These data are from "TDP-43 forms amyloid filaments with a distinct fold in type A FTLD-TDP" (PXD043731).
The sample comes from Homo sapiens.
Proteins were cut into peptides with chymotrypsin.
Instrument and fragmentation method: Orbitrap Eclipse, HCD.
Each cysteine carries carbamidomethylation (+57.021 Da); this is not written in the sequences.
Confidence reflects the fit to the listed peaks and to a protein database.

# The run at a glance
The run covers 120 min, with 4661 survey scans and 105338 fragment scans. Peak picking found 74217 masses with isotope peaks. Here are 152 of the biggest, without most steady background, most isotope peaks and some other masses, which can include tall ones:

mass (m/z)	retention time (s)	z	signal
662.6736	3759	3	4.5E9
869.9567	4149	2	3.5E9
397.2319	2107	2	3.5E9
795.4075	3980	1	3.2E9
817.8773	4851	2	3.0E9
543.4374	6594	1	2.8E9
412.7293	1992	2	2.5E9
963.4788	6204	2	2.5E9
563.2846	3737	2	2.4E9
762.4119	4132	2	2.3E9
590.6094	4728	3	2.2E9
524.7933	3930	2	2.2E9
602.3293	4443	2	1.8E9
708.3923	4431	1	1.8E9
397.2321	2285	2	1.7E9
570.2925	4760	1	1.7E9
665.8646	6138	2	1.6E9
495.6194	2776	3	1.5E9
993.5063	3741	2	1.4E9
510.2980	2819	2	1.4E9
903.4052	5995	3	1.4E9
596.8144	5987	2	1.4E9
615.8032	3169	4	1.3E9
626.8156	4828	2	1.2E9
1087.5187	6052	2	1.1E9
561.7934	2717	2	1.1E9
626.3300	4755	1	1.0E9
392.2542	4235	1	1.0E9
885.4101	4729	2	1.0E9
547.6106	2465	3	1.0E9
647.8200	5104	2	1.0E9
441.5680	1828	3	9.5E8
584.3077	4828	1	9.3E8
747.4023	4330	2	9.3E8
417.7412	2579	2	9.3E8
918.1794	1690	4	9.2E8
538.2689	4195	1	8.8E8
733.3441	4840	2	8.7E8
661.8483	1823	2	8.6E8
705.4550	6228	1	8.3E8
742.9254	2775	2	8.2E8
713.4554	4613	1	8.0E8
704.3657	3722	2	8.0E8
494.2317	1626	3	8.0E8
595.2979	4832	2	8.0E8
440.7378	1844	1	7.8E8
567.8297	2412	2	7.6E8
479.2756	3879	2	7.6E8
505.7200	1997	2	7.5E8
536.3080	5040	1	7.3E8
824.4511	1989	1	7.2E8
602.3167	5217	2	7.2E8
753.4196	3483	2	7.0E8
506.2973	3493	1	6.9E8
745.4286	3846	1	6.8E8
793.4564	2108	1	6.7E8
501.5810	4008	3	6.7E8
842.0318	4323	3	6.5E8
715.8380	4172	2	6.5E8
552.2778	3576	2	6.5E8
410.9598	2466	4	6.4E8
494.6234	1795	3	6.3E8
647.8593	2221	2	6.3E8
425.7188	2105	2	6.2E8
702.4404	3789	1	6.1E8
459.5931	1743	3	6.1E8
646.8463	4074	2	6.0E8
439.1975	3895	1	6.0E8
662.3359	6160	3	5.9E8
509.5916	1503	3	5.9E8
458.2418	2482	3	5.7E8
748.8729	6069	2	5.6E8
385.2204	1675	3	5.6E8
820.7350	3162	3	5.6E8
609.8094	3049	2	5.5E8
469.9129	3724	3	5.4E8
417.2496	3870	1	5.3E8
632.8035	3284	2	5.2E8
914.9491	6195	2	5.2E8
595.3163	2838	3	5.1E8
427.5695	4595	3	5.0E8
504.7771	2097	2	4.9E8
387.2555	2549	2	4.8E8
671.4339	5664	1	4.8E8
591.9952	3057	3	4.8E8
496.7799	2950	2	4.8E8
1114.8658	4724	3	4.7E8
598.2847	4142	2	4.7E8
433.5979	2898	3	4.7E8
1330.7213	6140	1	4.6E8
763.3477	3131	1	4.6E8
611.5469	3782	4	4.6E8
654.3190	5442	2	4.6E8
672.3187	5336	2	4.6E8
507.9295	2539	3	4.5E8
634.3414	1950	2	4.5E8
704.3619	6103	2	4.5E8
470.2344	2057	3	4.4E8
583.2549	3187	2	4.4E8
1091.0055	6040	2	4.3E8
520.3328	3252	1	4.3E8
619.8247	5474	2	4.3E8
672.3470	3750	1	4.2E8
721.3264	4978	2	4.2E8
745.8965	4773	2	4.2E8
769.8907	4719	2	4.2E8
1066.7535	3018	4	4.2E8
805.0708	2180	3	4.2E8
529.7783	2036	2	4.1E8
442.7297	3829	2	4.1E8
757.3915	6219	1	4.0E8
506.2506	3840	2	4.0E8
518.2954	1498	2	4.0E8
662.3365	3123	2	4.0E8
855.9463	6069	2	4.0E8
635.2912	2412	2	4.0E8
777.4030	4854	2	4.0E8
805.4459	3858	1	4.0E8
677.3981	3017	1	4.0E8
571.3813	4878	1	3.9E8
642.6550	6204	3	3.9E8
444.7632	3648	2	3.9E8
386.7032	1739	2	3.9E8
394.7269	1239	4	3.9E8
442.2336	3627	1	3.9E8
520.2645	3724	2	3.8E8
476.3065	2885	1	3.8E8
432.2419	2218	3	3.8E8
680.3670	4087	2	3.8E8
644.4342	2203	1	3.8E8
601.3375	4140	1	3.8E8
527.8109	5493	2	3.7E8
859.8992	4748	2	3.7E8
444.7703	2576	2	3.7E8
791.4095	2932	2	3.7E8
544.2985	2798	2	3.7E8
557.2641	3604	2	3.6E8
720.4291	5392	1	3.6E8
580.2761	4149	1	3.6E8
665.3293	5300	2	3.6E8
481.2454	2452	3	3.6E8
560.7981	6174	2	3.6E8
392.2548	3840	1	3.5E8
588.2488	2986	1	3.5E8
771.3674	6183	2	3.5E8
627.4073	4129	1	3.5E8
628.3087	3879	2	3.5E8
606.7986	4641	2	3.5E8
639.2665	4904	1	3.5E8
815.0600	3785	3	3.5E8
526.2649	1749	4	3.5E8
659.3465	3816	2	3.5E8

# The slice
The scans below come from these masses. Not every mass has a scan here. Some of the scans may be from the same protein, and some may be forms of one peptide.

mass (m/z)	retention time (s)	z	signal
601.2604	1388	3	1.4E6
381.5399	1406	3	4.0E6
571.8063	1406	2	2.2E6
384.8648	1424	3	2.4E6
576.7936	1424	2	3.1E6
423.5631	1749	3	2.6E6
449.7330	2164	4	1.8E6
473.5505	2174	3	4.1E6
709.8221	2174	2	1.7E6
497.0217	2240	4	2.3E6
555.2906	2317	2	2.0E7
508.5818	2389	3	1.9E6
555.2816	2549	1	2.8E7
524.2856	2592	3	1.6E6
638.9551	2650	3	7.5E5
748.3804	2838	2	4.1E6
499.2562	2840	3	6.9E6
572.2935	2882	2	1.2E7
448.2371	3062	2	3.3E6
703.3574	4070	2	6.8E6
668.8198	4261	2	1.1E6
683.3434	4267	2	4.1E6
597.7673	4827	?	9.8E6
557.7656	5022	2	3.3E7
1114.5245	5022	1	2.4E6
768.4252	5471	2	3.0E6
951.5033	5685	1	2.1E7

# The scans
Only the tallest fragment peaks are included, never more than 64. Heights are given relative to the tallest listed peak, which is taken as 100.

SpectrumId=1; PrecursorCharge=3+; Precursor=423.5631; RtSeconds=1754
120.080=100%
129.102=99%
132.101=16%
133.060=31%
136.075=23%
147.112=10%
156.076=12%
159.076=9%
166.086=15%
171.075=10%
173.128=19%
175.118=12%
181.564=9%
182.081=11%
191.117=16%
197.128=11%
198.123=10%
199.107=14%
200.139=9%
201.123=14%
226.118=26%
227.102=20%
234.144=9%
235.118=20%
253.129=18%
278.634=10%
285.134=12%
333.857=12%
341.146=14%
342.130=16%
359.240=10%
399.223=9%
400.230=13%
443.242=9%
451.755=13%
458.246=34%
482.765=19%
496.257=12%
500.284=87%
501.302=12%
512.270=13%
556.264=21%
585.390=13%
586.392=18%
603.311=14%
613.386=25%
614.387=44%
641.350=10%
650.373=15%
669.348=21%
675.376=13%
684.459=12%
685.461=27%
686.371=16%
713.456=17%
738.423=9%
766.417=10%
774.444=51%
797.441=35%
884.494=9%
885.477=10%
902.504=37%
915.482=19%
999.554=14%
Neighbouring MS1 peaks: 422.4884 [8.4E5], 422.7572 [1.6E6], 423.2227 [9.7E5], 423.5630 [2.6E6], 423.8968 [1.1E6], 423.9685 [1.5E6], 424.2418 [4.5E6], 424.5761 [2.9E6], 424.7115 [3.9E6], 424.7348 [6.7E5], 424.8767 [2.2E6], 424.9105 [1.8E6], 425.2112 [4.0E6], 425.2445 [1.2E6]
Putative peptide: FHRDLKPENL
Reliability: 99%
Protein: Serine/threonine-protein kinase ICK (CILK1, Q9UPZ9)
What each peak is: F immonium (120.080), y1 (132.101), b4++ (278.634), b2 (285.134), b6++ (399.223), b8++ (512.270), b4 (556.264), a5 (641.350), b5 (669.348), b6 (797.441)

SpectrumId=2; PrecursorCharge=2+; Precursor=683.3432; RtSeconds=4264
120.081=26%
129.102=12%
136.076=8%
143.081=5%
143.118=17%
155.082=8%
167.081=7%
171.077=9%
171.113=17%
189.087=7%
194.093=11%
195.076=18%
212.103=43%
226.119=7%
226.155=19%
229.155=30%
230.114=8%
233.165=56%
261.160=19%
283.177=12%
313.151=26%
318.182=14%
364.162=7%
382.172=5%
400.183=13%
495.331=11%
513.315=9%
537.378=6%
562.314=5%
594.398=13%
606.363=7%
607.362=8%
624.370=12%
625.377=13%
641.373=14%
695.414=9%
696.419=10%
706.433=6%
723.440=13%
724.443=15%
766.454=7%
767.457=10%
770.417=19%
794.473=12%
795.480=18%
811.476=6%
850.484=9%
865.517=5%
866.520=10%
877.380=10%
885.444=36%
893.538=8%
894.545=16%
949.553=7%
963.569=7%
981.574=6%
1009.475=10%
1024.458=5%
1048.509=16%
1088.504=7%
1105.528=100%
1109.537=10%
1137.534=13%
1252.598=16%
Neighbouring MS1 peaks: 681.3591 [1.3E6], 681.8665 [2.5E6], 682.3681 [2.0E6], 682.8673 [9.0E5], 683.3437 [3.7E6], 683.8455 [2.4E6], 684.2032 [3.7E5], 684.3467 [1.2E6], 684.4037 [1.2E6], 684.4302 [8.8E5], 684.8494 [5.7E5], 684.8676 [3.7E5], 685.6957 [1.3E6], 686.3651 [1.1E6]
Putative peptide: LFGYDEQRQPL
Reliability: 99%
Protein: Ubiquitin-like-conjugating enzyme ATG3 (ATG3, Q9NT62)
What each peak is: F immonium (120.081), Y immonium (136.076), int. QP (226.119), y2 (229.155), a2 (233.165), b2 (261.160), b3 (318.182), y4 (513.315), y5 (641.373), y6 (770.417), y7 (885.444), b8 (1009.475), y8 (1048.509), y9-NH3 (1088.504), y9 (1105.528), a9 (1109.537), b9 (1137.534), y10 (1252.598)

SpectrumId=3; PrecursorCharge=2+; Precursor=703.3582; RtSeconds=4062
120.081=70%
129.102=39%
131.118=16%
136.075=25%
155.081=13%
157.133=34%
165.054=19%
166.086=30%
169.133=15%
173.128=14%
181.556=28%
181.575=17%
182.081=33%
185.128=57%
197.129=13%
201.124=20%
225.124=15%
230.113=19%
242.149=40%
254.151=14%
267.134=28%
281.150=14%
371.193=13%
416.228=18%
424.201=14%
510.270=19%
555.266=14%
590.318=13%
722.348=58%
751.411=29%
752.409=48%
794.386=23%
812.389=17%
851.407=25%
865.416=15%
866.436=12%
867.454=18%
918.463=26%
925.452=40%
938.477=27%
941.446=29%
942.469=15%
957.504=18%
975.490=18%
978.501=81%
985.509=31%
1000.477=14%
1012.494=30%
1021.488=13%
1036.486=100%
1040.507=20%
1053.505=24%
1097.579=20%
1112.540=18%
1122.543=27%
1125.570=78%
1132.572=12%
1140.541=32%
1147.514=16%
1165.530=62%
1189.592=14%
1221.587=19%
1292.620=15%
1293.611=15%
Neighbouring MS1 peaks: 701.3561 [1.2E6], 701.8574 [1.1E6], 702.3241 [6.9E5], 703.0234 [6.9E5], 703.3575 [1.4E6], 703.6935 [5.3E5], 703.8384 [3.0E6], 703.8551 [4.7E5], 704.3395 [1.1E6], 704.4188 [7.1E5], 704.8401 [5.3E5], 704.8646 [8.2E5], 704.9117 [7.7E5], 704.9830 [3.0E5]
Putative peptide: IAAEGIHTGQFVY
Reliability: 99%
Protein: Large ribosomal subunit protein uL2 (RPL8, P62917)
What each peak is: F immonium (120.081), Y immonium (136.075), a2 (157.133), y1 (182.081), b2 (185.128), y2 (281.150), int. AEGI (371.193), y7 (851.407), b10 (978.501), a11 (1097.579), b11 (1125.570), y11 (1221.587), y12 (1292.620)

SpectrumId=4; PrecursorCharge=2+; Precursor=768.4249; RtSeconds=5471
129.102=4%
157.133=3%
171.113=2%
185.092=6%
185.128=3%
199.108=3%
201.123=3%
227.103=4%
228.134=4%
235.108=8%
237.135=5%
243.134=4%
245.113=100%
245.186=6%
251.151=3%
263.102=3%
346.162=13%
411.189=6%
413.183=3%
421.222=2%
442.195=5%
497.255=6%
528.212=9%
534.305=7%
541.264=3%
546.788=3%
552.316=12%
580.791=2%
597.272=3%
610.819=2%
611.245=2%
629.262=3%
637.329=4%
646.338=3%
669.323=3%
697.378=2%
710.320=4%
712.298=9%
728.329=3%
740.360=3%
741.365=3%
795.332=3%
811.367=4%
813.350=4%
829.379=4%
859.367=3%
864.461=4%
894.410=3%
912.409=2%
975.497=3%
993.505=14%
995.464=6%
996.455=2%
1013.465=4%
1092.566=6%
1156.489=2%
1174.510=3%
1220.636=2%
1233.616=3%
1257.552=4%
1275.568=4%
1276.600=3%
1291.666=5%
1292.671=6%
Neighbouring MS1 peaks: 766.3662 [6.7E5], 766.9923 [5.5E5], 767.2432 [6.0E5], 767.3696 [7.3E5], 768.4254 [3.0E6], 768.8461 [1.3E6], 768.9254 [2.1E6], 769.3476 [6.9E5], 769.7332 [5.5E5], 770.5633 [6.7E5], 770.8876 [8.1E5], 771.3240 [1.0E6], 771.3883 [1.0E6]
Putative peptide: VHTTLPSQEVQALL
Reliability: 99%
Protein: Copper chaperone for superoxide dismutase (CCS, O14618)
What each peak is: b2 (237.135), y2 (245.186), b4-H2O (421.222), int. PSQE (442.195), b9++ (497.255), b5-H2O (534.305), int. PSQEV (541.264), b10++ (546.788), b5 (552.316), b11++ (610.819), b12-H2O++ (637.329), b12++ (646.338), int. PSQEVQ (669.323), b8 (864.461), b9-H2O (975.497), b9 (993.505), b10 (1092.566), b11 (1220.636), b12 (1291.666), b12 isotope (1292.671)

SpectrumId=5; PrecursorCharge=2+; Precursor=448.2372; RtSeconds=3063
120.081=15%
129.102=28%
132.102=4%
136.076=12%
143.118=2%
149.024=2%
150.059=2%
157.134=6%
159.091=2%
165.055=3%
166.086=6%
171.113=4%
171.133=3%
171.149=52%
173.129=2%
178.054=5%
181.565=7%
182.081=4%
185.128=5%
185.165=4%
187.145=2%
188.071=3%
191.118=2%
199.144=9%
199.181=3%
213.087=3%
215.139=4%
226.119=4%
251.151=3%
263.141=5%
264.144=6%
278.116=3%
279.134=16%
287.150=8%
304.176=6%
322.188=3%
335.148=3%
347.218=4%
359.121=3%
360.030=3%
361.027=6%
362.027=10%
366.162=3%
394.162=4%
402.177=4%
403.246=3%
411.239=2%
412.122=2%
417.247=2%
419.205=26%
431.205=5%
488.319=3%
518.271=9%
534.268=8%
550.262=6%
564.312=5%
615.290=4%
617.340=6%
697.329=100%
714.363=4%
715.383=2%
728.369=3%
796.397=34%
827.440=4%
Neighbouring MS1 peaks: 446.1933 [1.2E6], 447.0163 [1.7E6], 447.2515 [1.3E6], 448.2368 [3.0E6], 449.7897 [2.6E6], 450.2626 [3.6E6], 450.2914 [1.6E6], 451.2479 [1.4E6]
Putative peptide: VVFRDPY
Reliability: 99%
Protein: Large ribosomal subunit protein uL2 (RPL8, P62917)
What each peak is: F immonium (120.081), Y immonium (136.076), a2 (171.149), y1 (182.081), b2 (199.144), int. DP (213.087), y2 (279.134), int. FR (304.176), y3 (394.162), int. VFR (403.246), int. FRD (419.205), int. VFRD (518.271), y4 (550.262), b5 (617.340), y5 (697.329), y6 (796.397)

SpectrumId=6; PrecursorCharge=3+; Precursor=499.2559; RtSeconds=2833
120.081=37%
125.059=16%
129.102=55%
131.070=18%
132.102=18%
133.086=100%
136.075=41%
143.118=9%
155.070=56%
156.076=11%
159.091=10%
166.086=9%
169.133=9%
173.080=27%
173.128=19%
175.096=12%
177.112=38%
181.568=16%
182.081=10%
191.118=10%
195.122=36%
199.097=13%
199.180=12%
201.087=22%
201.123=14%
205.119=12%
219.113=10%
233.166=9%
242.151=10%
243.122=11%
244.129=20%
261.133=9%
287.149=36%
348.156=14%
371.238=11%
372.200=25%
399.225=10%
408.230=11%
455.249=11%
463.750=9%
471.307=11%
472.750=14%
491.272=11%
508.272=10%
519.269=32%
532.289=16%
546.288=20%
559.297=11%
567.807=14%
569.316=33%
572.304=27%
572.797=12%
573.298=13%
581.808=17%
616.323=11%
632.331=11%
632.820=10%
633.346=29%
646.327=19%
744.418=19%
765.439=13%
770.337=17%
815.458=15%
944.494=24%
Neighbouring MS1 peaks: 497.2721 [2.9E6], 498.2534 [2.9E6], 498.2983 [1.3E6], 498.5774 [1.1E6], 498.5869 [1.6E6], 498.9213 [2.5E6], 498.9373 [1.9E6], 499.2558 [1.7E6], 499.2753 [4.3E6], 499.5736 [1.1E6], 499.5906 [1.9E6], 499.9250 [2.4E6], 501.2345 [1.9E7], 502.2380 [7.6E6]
Putative peptide: SQRFPKAEFAEVS
Reliability: 99%
Protein: Albumin (ALB, P02768)
What each peak is: F immonium (120.081), y2 (205.119), int. AEF (348.156), b3 (372.200), b7-H2O++ (399.225), b7++ (408.230), b8-H2O++ (463.750), b8++ (472.750), a4 (491.272), b4 (519.269), b9++ (546.288), b10-H2O++ (572.797), b10-NH3++ (573.298), b10++ (581.808), b5 (616.323), y11-NH3++ (632.331), b11++ (646.327), b6 (744.418), b7 (815.458), b8 (944.494)

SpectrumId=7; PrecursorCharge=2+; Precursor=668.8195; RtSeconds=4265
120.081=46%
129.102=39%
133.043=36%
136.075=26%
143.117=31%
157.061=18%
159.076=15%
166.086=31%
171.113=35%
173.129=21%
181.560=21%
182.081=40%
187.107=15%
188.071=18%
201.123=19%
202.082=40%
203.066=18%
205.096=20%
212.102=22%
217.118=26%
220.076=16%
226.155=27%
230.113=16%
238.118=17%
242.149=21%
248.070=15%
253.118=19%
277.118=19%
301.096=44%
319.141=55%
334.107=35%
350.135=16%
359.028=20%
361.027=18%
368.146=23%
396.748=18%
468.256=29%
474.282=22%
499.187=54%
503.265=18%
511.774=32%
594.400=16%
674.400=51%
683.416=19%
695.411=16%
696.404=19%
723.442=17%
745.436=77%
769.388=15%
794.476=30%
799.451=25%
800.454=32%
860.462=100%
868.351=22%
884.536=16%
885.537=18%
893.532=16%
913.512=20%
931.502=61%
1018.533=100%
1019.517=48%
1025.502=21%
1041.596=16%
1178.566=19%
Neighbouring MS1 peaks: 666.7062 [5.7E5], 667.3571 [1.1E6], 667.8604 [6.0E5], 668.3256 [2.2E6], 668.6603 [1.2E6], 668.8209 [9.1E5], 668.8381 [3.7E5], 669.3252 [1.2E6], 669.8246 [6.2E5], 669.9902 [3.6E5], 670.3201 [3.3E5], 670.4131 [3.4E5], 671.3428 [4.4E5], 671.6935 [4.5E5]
Putative peptide: ASCSADASIRIW
Reliability: 99%
Protein: Glutamate-rich WD repeat-containing protein 1 (GRWD1, Q9BQ67)
What each peak is: C(cam) immonium (133.043), b2 (159.076), y1 (205.096), b3-H2O (301.096), y3 (474.282), y5 (674.400), y6 (745.436), y7 (860.462), y8 (931.502), y9 (1018.533), y10 (1178.566)

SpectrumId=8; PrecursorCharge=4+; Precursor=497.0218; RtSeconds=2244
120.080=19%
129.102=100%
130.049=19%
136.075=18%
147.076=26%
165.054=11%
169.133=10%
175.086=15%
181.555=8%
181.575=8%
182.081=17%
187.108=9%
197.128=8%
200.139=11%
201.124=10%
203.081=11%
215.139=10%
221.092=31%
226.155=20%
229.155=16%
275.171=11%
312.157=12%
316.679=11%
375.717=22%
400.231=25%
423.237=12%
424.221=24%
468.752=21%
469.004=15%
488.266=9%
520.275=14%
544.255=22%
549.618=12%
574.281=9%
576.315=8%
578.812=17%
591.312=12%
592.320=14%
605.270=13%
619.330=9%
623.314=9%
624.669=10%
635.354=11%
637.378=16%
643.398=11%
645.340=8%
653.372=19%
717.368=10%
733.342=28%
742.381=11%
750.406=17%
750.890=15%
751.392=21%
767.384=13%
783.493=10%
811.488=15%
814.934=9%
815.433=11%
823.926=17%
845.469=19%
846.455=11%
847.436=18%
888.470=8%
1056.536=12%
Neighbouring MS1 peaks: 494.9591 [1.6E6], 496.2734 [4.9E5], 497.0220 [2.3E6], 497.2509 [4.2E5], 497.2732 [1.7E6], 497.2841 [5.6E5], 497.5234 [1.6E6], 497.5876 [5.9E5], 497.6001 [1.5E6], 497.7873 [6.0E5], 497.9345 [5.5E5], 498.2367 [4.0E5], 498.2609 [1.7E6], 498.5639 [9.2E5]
Putative peptide: LPKLDELRDEGKASSAKQ
Reliability: 99%
Protein: Albumin (ALB, P02768)
What each peak is: y1-NH3 (130.049), y1 (147.076), y2 (275.171), y17++++ (468.752), y17++++ isotope (469.004), y5 (520.275), y15+++ (549.618), y6-NH3 (574.281), y6 (591.312), y16+++ (592.320), y17+++ (624.669), y12++ (645.340), y14++ (767.384), y15++ (823.926), b16-NH3++ (847.436)

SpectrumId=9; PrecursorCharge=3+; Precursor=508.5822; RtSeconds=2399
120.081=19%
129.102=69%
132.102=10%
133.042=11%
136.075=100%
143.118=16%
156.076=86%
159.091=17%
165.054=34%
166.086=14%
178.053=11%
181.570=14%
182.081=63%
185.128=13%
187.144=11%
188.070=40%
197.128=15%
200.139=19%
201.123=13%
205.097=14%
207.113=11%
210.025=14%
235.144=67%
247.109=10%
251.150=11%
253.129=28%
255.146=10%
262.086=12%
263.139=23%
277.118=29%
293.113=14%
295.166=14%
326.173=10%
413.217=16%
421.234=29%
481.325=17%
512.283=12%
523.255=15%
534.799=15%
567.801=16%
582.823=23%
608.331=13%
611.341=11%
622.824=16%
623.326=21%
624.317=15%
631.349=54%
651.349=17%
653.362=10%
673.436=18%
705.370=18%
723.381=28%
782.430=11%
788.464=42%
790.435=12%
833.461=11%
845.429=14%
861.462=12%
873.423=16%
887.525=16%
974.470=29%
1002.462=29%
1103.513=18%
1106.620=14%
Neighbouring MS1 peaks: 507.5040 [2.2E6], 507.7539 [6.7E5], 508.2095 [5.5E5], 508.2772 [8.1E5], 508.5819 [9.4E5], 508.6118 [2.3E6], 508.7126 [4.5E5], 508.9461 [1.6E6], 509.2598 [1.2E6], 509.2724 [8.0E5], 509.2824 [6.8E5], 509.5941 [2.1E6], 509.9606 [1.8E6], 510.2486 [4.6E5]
Putative peptide: TCQSCVDAVRKSL
Reliability: 90%
Protein: Copper chaperone for superoxide dismutase (CCS, O14618)
What each peak is: y1 (132.102), C(cam) immonium (133.042), y2-H2O (201.123), b2 (262.086), y10++ (567.801), y11-H2O++ (622.824), y11-H2O++ isotope (623.326), y6 (673.436), y7 (788.464), y8 (887.525)

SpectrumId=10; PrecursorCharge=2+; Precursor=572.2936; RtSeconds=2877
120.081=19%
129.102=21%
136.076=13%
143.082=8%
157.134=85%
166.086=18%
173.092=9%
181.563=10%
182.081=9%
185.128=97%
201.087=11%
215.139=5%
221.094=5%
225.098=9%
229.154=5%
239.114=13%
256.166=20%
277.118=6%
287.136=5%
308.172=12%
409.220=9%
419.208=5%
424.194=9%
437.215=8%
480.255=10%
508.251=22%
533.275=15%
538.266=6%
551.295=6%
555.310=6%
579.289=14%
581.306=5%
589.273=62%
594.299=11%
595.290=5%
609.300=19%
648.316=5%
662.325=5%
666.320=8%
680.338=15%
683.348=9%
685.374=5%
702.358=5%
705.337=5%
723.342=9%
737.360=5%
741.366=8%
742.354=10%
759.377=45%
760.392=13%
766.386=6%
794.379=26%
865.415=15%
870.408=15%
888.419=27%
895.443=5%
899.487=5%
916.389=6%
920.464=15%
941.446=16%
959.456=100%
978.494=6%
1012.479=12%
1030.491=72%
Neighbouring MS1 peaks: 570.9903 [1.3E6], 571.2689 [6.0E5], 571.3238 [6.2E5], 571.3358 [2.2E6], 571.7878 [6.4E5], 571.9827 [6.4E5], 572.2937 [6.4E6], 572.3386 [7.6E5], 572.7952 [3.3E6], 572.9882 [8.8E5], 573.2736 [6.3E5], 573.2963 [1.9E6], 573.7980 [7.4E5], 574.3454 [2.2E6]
Against scan 3, the neutral mass is about 262.13 Da lighter. Recurring here: that scan's b2 and b10. Shifted by that mass: that scan's y7 to 589.273 (y5 here), y11 to 959.456 (y9 here), y12 to 1030.491 (y10 here).
Putative peptide: IAAEGIHTGQF
Reliability: 99%
Protein: Large ribosomal subunit protein uL2 (RPL8, P62917)
What each peak is: F immonium (120.081), int. AA (143.082), a2 (157.134), y1 (166.086), int. AE-CO (173.092), b2 (185.128), int. AE (201.087), int. HT (239.114), b3 (256.166), y2-NH3 (277.118), int. TGQ (287.136), int. GIH (308.172), int. GIHT (409.220), int. HTGQ (424.194), int. EGIH (437.215), b6 (555.310), y5 (589.273), y6 (702.358), y7-H2O (741.366), y7-NH3 (742.354), y7 (759.377), y8-H2O (870.408), y8 (888.419), y9-H2O (941.446), y9 (959.456), b10 (978.494), y10-H2O (1012.479), y10 (1030.491)

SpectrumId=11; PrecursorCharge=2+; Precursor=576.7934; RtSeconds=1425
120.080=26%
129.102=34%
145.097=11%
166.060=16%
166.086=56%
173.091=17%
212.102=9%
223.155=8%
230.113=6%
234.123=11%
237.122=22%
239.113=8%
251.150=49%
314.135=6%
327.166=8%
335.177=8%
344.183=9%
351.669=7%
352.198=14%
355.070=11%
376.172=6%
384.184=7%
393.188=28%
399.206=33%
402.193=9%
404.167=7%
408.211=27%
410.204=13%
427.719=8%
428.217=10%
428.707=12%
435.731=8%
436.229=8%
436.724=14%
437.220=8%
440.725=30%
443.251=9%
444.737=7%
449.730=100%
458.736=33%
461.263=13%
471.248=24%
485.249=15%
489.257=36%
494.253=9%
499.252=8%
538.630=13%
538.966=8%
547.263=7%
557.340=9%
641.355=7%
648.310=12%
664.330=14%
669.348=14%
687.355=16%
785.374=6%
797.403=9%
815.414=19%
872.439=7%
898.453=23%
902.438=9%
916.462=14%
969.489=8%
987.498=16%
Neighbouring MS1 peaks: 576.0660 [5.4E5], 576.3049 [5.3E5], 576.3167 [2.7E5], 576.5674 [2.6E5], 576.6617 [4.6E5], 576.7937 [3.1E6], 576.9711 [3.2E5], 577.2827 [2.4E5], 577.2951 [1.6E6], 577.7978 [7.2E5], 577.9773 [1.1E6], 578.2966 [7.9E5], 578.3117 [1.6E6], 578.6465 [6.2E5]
Putative peptide: IHTHPTQTAF
Reliability: 99%
Protein: STAM-binding protein (STAMBP, O95630) (or a close relative)
What each peak is: F immonium (120.080), int. TA-CO (145.097), y1 (166.086), int. TA (173.091), int. TQ-H2O (212.102), a2 (223.155), int. TQ (230.113), y2 (237.122), int. HT (239.113), b2 (251.150), int. PTQ (327.166), b6-H2O++ (335.177), b6++ (344.183), b3 (352.198), int. HTH (376.172), b7-H2O++ (399.206), b7++ (408.211), int. PTQT (428.217), b8-H2O++ (449.730), b8++ (458.736), a4 (461.263), b4-H2O (471.248), b9-H2O++ (485.249), b4 (489.257), b9++ (494.253), int. PTQTA (499.252), y6 (664.330), b6-H2O (669.348), b6 (687.355), b7-H2O (797.403), b7 (815.414), b8-H2O (898.453), y8 (902.438), b8 (916.462), b9-H2O (969.489), b9 (987.498)

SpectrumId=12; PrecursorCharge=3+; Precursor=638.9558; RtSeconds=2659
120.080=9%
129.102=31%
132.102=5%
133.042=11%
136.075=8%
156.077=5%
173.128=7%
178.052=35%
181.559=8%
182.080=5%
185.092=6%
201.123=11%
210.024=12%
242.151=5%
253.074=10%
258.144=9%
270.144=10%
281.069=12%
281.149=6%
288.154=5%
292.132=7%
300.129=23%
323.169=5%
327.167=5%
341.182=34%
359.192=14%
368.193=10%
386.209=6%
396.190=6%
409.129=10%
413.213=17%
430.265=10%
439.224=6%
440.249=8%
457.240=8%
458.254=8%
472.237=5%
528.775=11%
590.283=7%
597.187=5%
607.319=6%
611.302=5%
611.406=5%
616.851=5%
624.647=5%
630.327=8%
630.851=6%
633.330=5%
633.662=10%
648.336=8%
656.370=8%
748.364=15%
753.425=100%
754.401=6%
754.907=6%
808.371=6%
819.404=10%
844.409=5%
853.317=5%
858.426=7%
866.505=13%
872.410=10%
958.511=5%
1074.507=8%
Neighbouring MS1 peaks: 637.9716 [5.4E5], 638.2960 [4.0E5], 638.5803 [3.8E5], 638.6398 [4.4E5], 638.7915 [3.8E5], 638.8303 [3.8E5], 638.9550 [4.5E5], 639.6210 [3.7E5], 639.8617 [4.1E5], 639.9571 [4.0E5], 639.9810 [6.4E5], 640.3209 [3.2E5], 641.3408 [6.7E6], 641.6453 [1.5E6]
Putative peptide: KAAFTECCQAADKAACL
Reliability: 90%
Protein: Albumin (ALB, P02768)
What each peak is: F immonium (120.080), y1 (132.102), C(cam) immonium (133.042), y2 (292.132), b6-H2O (630.327), b6 (648.336), y7 (748.364), b7 (808.371), y8 (819.404)

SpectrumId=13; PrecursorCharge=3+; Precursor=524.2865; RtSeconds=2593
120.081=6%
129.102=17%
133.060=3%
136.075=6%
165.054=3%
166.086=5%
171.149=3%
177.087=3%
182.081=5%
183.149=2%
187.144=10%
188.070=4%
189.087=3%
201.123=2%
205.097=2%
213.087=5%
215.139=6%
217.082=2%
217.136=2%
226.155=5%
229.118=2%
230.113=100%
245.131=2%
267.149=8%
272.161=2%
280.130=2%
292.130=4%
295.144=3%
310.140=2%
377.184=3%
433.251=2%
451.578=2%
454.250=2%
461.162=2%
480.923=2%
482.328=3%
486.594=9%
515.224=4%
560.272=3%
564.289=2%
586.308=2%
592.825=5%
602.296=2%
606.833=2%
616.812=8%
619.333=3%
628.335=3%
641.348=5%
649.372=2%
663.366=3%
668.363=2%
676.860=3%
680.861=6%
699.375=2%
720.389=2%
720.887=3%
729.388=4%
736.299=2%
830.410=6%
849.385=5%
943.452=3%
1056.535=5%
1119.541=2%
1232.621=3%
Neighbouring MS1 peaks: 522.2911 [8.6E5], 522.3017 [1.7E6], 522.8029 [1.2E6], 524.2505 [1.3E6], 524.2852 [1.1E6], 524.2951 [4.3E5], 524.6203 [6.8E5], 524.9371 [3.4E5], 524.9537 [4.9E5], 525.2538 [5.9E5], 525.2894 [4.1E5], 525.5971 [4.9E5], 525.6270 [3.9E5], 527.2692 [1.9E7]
Relative to scan 8, the neutral mass is about 414.22 Da lighter. Shifted by that mass, divided by the ion's charge: that scan's y6 to 177.087 (y2 here), y14++ to 560.272 (y10++ here), y15++ to 616.812 (y11++ here), y17+++ to 486.594 (y13+++ here).
Putative peptide: LPKLDELRDEGKAS
Reliability: 90%
Protein: Albumin (ALB, P02768)
What each peak is: y2 (177.087), a2 (183.149), y13+++ (486.594), y10++ (560.272), y11++ (616.812), y12++ (680.861), y13-H2O++ (720.389), y13-H2O++ isotope (720.887), y13++ (729.388), y10 (1119.541), y11 (1232.621)

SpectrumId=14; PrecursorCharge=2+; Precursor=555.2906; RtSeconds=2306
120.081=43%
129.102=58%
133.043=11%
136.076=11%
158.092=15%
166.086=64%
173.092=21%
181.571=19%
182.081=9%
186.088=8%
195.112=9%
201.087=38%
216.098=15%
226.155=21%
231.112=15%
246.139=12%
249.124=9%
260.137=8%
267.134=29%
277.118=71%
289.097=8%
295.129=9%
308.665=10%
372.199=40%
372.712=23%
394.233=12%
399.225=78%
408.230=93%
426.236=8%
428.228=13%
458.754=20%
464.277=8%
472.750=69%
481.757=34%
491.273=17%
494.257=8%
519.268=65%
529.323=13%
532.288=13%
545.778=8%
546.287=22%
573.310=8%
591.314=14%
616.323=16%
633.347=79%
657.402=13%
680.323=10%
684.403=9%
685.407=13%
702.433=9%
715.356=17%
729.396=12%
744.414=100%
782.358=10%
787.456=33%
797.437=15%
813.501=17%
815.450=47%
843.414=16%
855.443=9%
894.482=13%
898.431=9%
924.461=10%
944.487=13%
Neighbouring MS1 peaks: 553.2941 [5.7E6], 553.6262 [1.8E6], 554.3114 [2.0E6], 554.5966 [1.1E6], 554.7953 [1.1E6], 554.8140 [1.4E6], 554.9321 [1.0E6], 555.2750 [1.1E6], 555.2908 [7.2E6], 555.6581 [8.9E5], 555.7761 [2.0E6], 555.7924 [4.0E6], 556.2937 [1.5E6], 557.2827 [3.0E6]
Against scan 6, the neutral mass is about 386.18 Da lighter. Shared peaks include scan 6's b3, b4, b5, b6, b7, b7++, b8 and b8++.
Putative peptide: SQRFPKAEF
Reliability: 99%
Protein: Albumin (ALB, P02768)
What each peak is: F immonium (120.081), y1 (166.086), int. AE-CO (173.092), int. AE (201.087), b2 (216.098), int. PK (226.155), b4++ (260.137), y2-H2O (277.118), y2 (295.129), b5++ (308.665), b3 (372.199), b6++ (372.712), b7-H2O++ (399.225), b7++ (408.230), int. PKAE (426.236), b8++ (472.750), a4 (491.273), y4 (494.257), b4 (519.268), int. RFPK (529.323), parent-H2O++ (546.287), y5 (591.314), b5 (616.323), b6 (744.414), a7 (787.456), b7-H2O (797.437), b7 (815.450), y7 (894.482), b8 (944.487)

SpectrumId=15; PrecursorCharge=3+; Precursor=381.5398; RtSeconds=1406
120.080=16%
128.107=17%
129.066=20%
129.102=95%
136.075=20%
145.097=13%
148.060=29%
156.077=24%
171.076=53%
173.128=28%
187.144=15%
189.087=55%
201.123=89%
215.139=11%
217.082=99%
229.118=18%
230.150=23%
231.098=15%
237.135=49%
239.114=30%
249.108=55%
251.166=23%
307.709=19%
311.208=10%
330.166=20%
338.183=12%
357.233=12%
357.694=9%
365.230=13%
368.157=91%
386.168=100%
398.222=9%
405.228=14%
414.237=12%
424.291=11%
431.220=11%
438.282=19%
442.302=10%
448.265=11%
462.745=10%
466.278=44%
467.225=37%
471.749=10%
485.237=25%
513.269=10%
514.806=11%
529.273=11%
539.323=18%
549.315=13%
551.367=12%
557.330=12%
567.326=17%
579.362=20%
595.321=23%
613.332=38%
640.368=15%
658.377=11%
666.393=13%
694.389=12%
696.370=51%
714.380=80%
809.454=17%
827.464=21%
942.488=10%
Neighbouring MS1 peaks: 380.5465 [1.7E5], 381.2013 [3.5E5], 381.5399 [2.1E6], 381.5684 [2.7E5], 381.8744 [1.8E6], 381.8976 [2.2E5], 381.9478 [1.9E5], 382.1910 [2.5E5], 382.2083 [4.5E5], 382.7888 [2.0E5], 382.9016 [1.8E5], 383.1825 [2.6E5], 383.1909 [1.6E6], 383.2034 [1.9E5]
Putative peptide: VTDLTKVHTE
Reliability: 99%
Protein: Albumin (ALB, P02768)
What each peak is: y1 (148.060), a2 (173.128), int. LT-CO (187.144), int. TD-CO (189.087), b2 (201.123), int. LT (215.139), int. TD (217.082), int. DL (229.118), int. TK (230.150), y2-H2O (231.098), int. VH (237.135), int. HT (239.114), y2 (249.108), int. TDL (330.166), int. VHT (338.183), y6++ (357.694), int. KVH (365.230), y3-H2O (368.157), y3 (386.168), y7-H2O++ (405.228), y7++ (414.237), int. LTKV (442.302), y8-H2O++ (462.745), int. TKVH (466.278), y4-H2O (467.225), y8++ (471.749), y4 (485.237), y9-H2O++ (513.269), y5-H2O (595.321), y5 (613.332), b6-H2O (640.368), b6 (658.377), y6-H2O (696.370), y6 (714.380), y7-H2O (809.454), y7 (827.464), y8 (942.488)

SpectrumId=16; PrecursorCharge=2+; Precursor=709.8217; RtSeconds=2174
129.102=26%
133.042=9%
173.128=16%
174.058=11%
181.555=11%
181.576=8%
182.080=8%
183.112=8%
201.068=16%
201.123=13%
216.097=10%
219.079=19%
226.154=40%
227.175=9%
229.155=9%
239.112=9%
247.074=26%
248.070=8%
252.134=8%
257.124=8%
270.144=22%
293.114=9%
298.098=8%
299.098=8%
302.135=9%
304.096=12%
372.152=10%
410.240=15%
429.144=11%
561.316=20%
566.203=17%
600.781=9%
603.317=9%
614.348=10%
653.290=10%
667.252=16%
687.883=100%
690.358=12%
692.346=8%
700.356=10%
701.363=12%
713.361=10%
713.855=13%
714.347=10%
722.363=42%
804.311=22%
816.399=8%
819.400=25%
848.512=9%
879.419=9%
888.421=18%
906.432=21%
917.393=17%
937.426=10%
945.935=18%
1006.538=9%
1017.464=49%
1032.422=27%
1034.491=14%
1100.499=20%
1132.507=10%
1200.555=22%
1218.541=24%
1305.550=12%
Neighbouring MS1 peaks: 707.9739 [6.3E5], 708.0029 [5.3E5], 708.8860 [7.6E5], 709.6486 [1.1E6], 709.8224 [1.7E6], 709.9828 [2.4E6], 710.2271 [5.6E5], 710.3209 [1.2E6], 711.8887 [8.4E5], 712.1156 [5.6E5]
Putative peptide: LSSVDLHTHCSY
Reliability: 99%
Protein: STAM-binding protein (STAMBP, O95630) (or a close relative)
What each peak is: C(cam) immonium (133.042), a2 (173.128), y1 (182.080), b2-H2O (183.112), b2 (201.123), b3-H2O (270.144), int. SVD (302.135), y3 (429.144), y4 (566.203), y5 (667.252), y6 (804.311), y7 (917.393), y8 (1032.422), y11 (1305.550)

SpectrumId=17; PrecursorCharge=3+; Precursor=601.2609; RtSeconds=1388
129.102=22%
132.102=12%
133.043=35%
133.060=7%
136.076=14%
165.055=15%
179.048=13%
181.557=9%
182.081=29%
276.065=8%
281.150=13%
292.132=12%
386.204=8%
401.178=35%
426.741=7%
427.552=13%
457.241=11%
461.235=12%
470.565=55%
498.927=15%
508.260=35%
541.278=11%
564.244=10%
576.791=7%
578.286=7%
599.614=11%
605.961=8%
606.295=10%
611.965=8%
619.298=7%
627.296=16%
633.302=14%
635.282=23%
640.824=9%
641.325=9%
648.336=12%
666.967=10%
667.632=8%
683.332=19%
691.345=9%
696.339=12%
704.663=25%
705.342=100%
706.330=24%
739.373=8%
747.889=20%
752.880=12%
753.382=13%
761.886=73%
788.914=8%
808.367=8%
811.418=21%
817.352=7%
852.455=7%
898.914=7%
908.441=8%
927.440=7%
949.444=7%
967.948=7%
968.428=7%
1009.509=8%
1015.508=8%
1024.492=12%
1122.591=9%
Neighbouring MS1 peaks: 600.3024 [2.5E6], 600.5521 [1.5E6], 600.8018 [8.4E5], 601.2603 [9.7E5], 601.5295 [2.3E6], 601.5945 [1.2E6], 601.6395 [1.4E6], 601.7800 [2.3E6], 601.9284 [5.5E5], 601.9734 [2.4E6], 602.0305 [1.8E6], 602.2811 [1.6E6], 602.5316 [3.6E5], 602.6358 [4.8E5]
Compared with scan 12, the neutral mass is about 113.08 Da lighter. Shared peaks include scan 12's b6 and b7. Moved by the same mass: scan 12's y2 to 179.048 (y1 here), y7 to 635.282 (y6 here).
Putative peptide: KAAFTECCQAADKAAC
Reliability: 90%
Protein: Albumin (ALB, P02768)
What each peak is: C(cam) immonium (133.043), y1 (179.048), y5 (564.244), y6 (635.282), b6 (648.336), b7 (808.367), y8-NH3 (817.352)

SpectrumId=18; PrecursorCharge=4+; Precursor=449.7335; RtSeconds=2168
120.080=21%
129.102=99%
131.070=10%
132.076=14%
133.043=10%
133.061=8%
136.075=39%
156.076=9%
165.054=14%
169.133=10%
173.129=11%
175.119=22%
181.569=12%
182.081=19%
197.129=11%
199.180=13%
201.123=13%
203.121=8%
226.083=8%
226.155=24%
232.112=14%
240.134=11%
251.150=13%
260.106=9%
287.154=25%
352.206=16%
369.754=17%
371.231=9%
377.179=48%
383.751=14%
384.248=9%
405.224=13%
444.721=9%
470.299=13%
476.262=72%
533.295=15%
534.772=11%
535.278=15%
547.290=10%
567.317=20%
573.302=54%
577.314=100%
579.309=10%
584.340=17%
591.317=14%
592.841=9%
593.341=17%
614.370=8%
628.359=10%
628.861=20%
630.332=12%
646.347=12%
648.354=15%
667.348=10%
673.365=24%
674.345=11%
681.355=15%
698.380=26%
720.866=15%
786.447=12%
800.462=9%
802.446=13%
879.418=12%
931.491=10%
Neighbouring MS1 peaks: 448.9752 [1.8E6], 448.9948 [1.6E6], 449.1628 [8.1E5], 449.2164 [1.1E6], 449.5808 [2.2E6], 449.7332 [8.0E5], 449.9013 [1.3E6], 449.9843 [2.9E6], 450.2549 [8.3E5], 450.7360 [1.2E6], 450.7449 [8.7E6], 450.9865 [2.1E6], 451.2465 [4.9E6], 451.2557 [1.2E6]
Putative peptide: NQLCVLHEKTPVSDR
Reliability: 99%
Protein: Albumin (ALB, P02768)
What each peak is: C(cam) immonium (133.043), y1 (175.119), b2-NH3 (226.083), y5++ (287.154), y3 (377.179), y9++ (534.772), y5 (573.302), y10++ (591.317), y6 (674.345), y12++ (720.866), y7 (802.446), y8 (931.491)

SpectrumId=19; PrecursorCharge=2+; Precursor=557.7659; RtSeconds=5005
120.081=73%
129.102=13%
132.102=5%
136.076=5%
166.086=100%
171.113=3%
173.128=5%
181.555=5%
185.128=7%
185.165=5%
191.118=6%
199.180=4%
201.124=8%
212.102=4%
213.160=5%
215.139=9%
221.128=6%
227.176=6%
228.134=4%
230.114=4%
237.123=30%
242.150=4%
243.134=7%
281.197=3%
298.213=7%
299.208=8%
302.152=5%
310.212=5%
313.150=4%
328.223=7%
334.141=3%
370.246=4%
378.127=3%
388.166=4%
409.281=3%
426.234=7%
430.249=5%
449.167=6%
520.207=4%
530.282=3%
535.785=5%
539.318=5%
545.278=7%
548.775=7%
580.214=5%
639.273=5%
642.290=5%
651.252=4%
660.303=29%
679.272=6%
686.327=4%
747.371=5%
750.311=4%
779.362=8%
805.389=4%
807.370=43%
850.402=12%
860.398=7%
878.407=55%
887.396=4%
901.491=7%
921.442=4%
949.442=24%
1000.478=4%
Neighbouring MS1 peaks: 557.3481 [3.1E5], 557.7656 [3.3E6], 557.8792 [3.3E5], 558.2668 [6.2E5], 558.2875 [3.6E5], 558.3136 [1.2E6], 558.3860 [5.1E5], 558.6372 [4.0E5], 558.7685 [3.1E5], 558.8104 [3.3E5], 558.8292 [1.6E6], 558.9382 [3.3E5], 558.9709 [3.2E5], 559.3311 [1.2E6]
Putative peptide: KAVMDDFAAF
Reliability: 99%
Protein: Albumin (ALB, P02768)
What each peak is: F immonium (120.081), y1 (166.086), int. AV (171.113), y2 (237.123), b3-H2O (281.197), b3 (299.208), int. AVM (302.152), int. DFA (334.141), int. DDF (378.127), b4 (430.249), int. DDFA (449.167), b5 (545.278), b6-H2O (642.290), b6 (660.303), b7 (807.370), b8-H2O (860.398), b8 (878.407), b9 (949.442)

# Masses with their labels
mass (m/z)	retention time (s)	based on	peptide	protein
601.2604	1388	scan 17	KAAFTECCQAADKAAC	ALB
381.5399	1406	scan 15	VTDLTKVHTE	ALB
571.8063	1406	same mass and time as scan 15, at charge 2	VTDLTKVHTE	ALB
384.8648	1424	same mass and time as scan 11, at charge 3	IHTHPTQTAF	STAMBP (or a close relative)
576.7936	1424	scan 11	IHTHPTQTAF	STAMBP (or a close relative)
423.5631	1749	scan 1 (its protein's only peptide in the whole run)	FHRDLKPENL	CILK1 (rests on one peptide)
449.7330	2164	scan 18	NQLCVLHEKTPVSDR	ALB
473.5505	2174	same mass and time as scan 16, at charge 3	LSSVDLHTHCSY	STAMBP (or a close relative)
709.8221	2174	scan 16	LSSVDLHTHCSY	STAMBP (or a close relative)
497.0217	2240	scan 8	LPKLDELRDEGKASSAKQ	ALB
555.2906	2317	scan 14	SQRFPKAEF	ALB
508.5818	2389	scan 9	TCQSCVDAVRKSL	CCS
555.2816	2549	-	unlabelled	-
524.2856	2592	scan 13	LPKLDELRDEGKAS	ALB
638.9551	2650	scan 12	KAAFTECCQAADKAACL	ALB
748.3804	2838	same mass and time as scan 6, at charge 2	SQRFPKAEFAEVS	ALB
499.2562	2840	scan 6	SQRFPKAEFAEVS	ALB
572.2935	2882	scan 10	IAAEGIHTGQF	RPL8
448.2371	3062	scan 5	VVFRDPY	RPL8
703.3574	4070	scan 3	IAAEGIHTGQFVY	RPL8
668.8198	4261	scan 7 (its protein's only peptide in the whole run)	ASCSADASIRIW	GRWD1 (rests on one peptide)
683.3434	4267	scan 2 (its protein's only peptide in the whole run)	LFGYDEQRQPL	ATG3 (rests on one peptide)
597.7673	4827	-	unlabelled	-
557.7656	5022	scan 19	KAVMDDFAAF	ALB
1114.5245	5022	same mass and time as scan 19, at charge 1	KAVMDDFAAF	ALB
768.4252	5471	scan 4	VHTTLPSQEVQALL	CCS
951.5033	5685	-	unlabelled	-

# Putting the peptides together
- Scans 3, 5 and 10: 3 peptides of Large ribosomal subunit protein uL2 (RPL8, P62917). These scans cover residues 61-67 and 77-89 of its 257 residues.
- Scans 4 and 9: 2 peptides of Copper chaperone for superoxide dismutase (CCS, O14618). These scans cover residues 21-33 and 53-66 of its 274 residues.
- Scans 6, 8, 12, 13, 14, 15, 17, 18 and 19: 9 peptides of Albumin (ALB, P02768). These scans cover residues 186-220, 244-256, 259-268, 482-496 and 569-578 of its 609 residues.
- Scans 11 and 16: 2 peptides of STAM-binding protein (STAMBP, O95630). These scans cover residues 334-355 of its 424 residues. Each could also come from a close relative.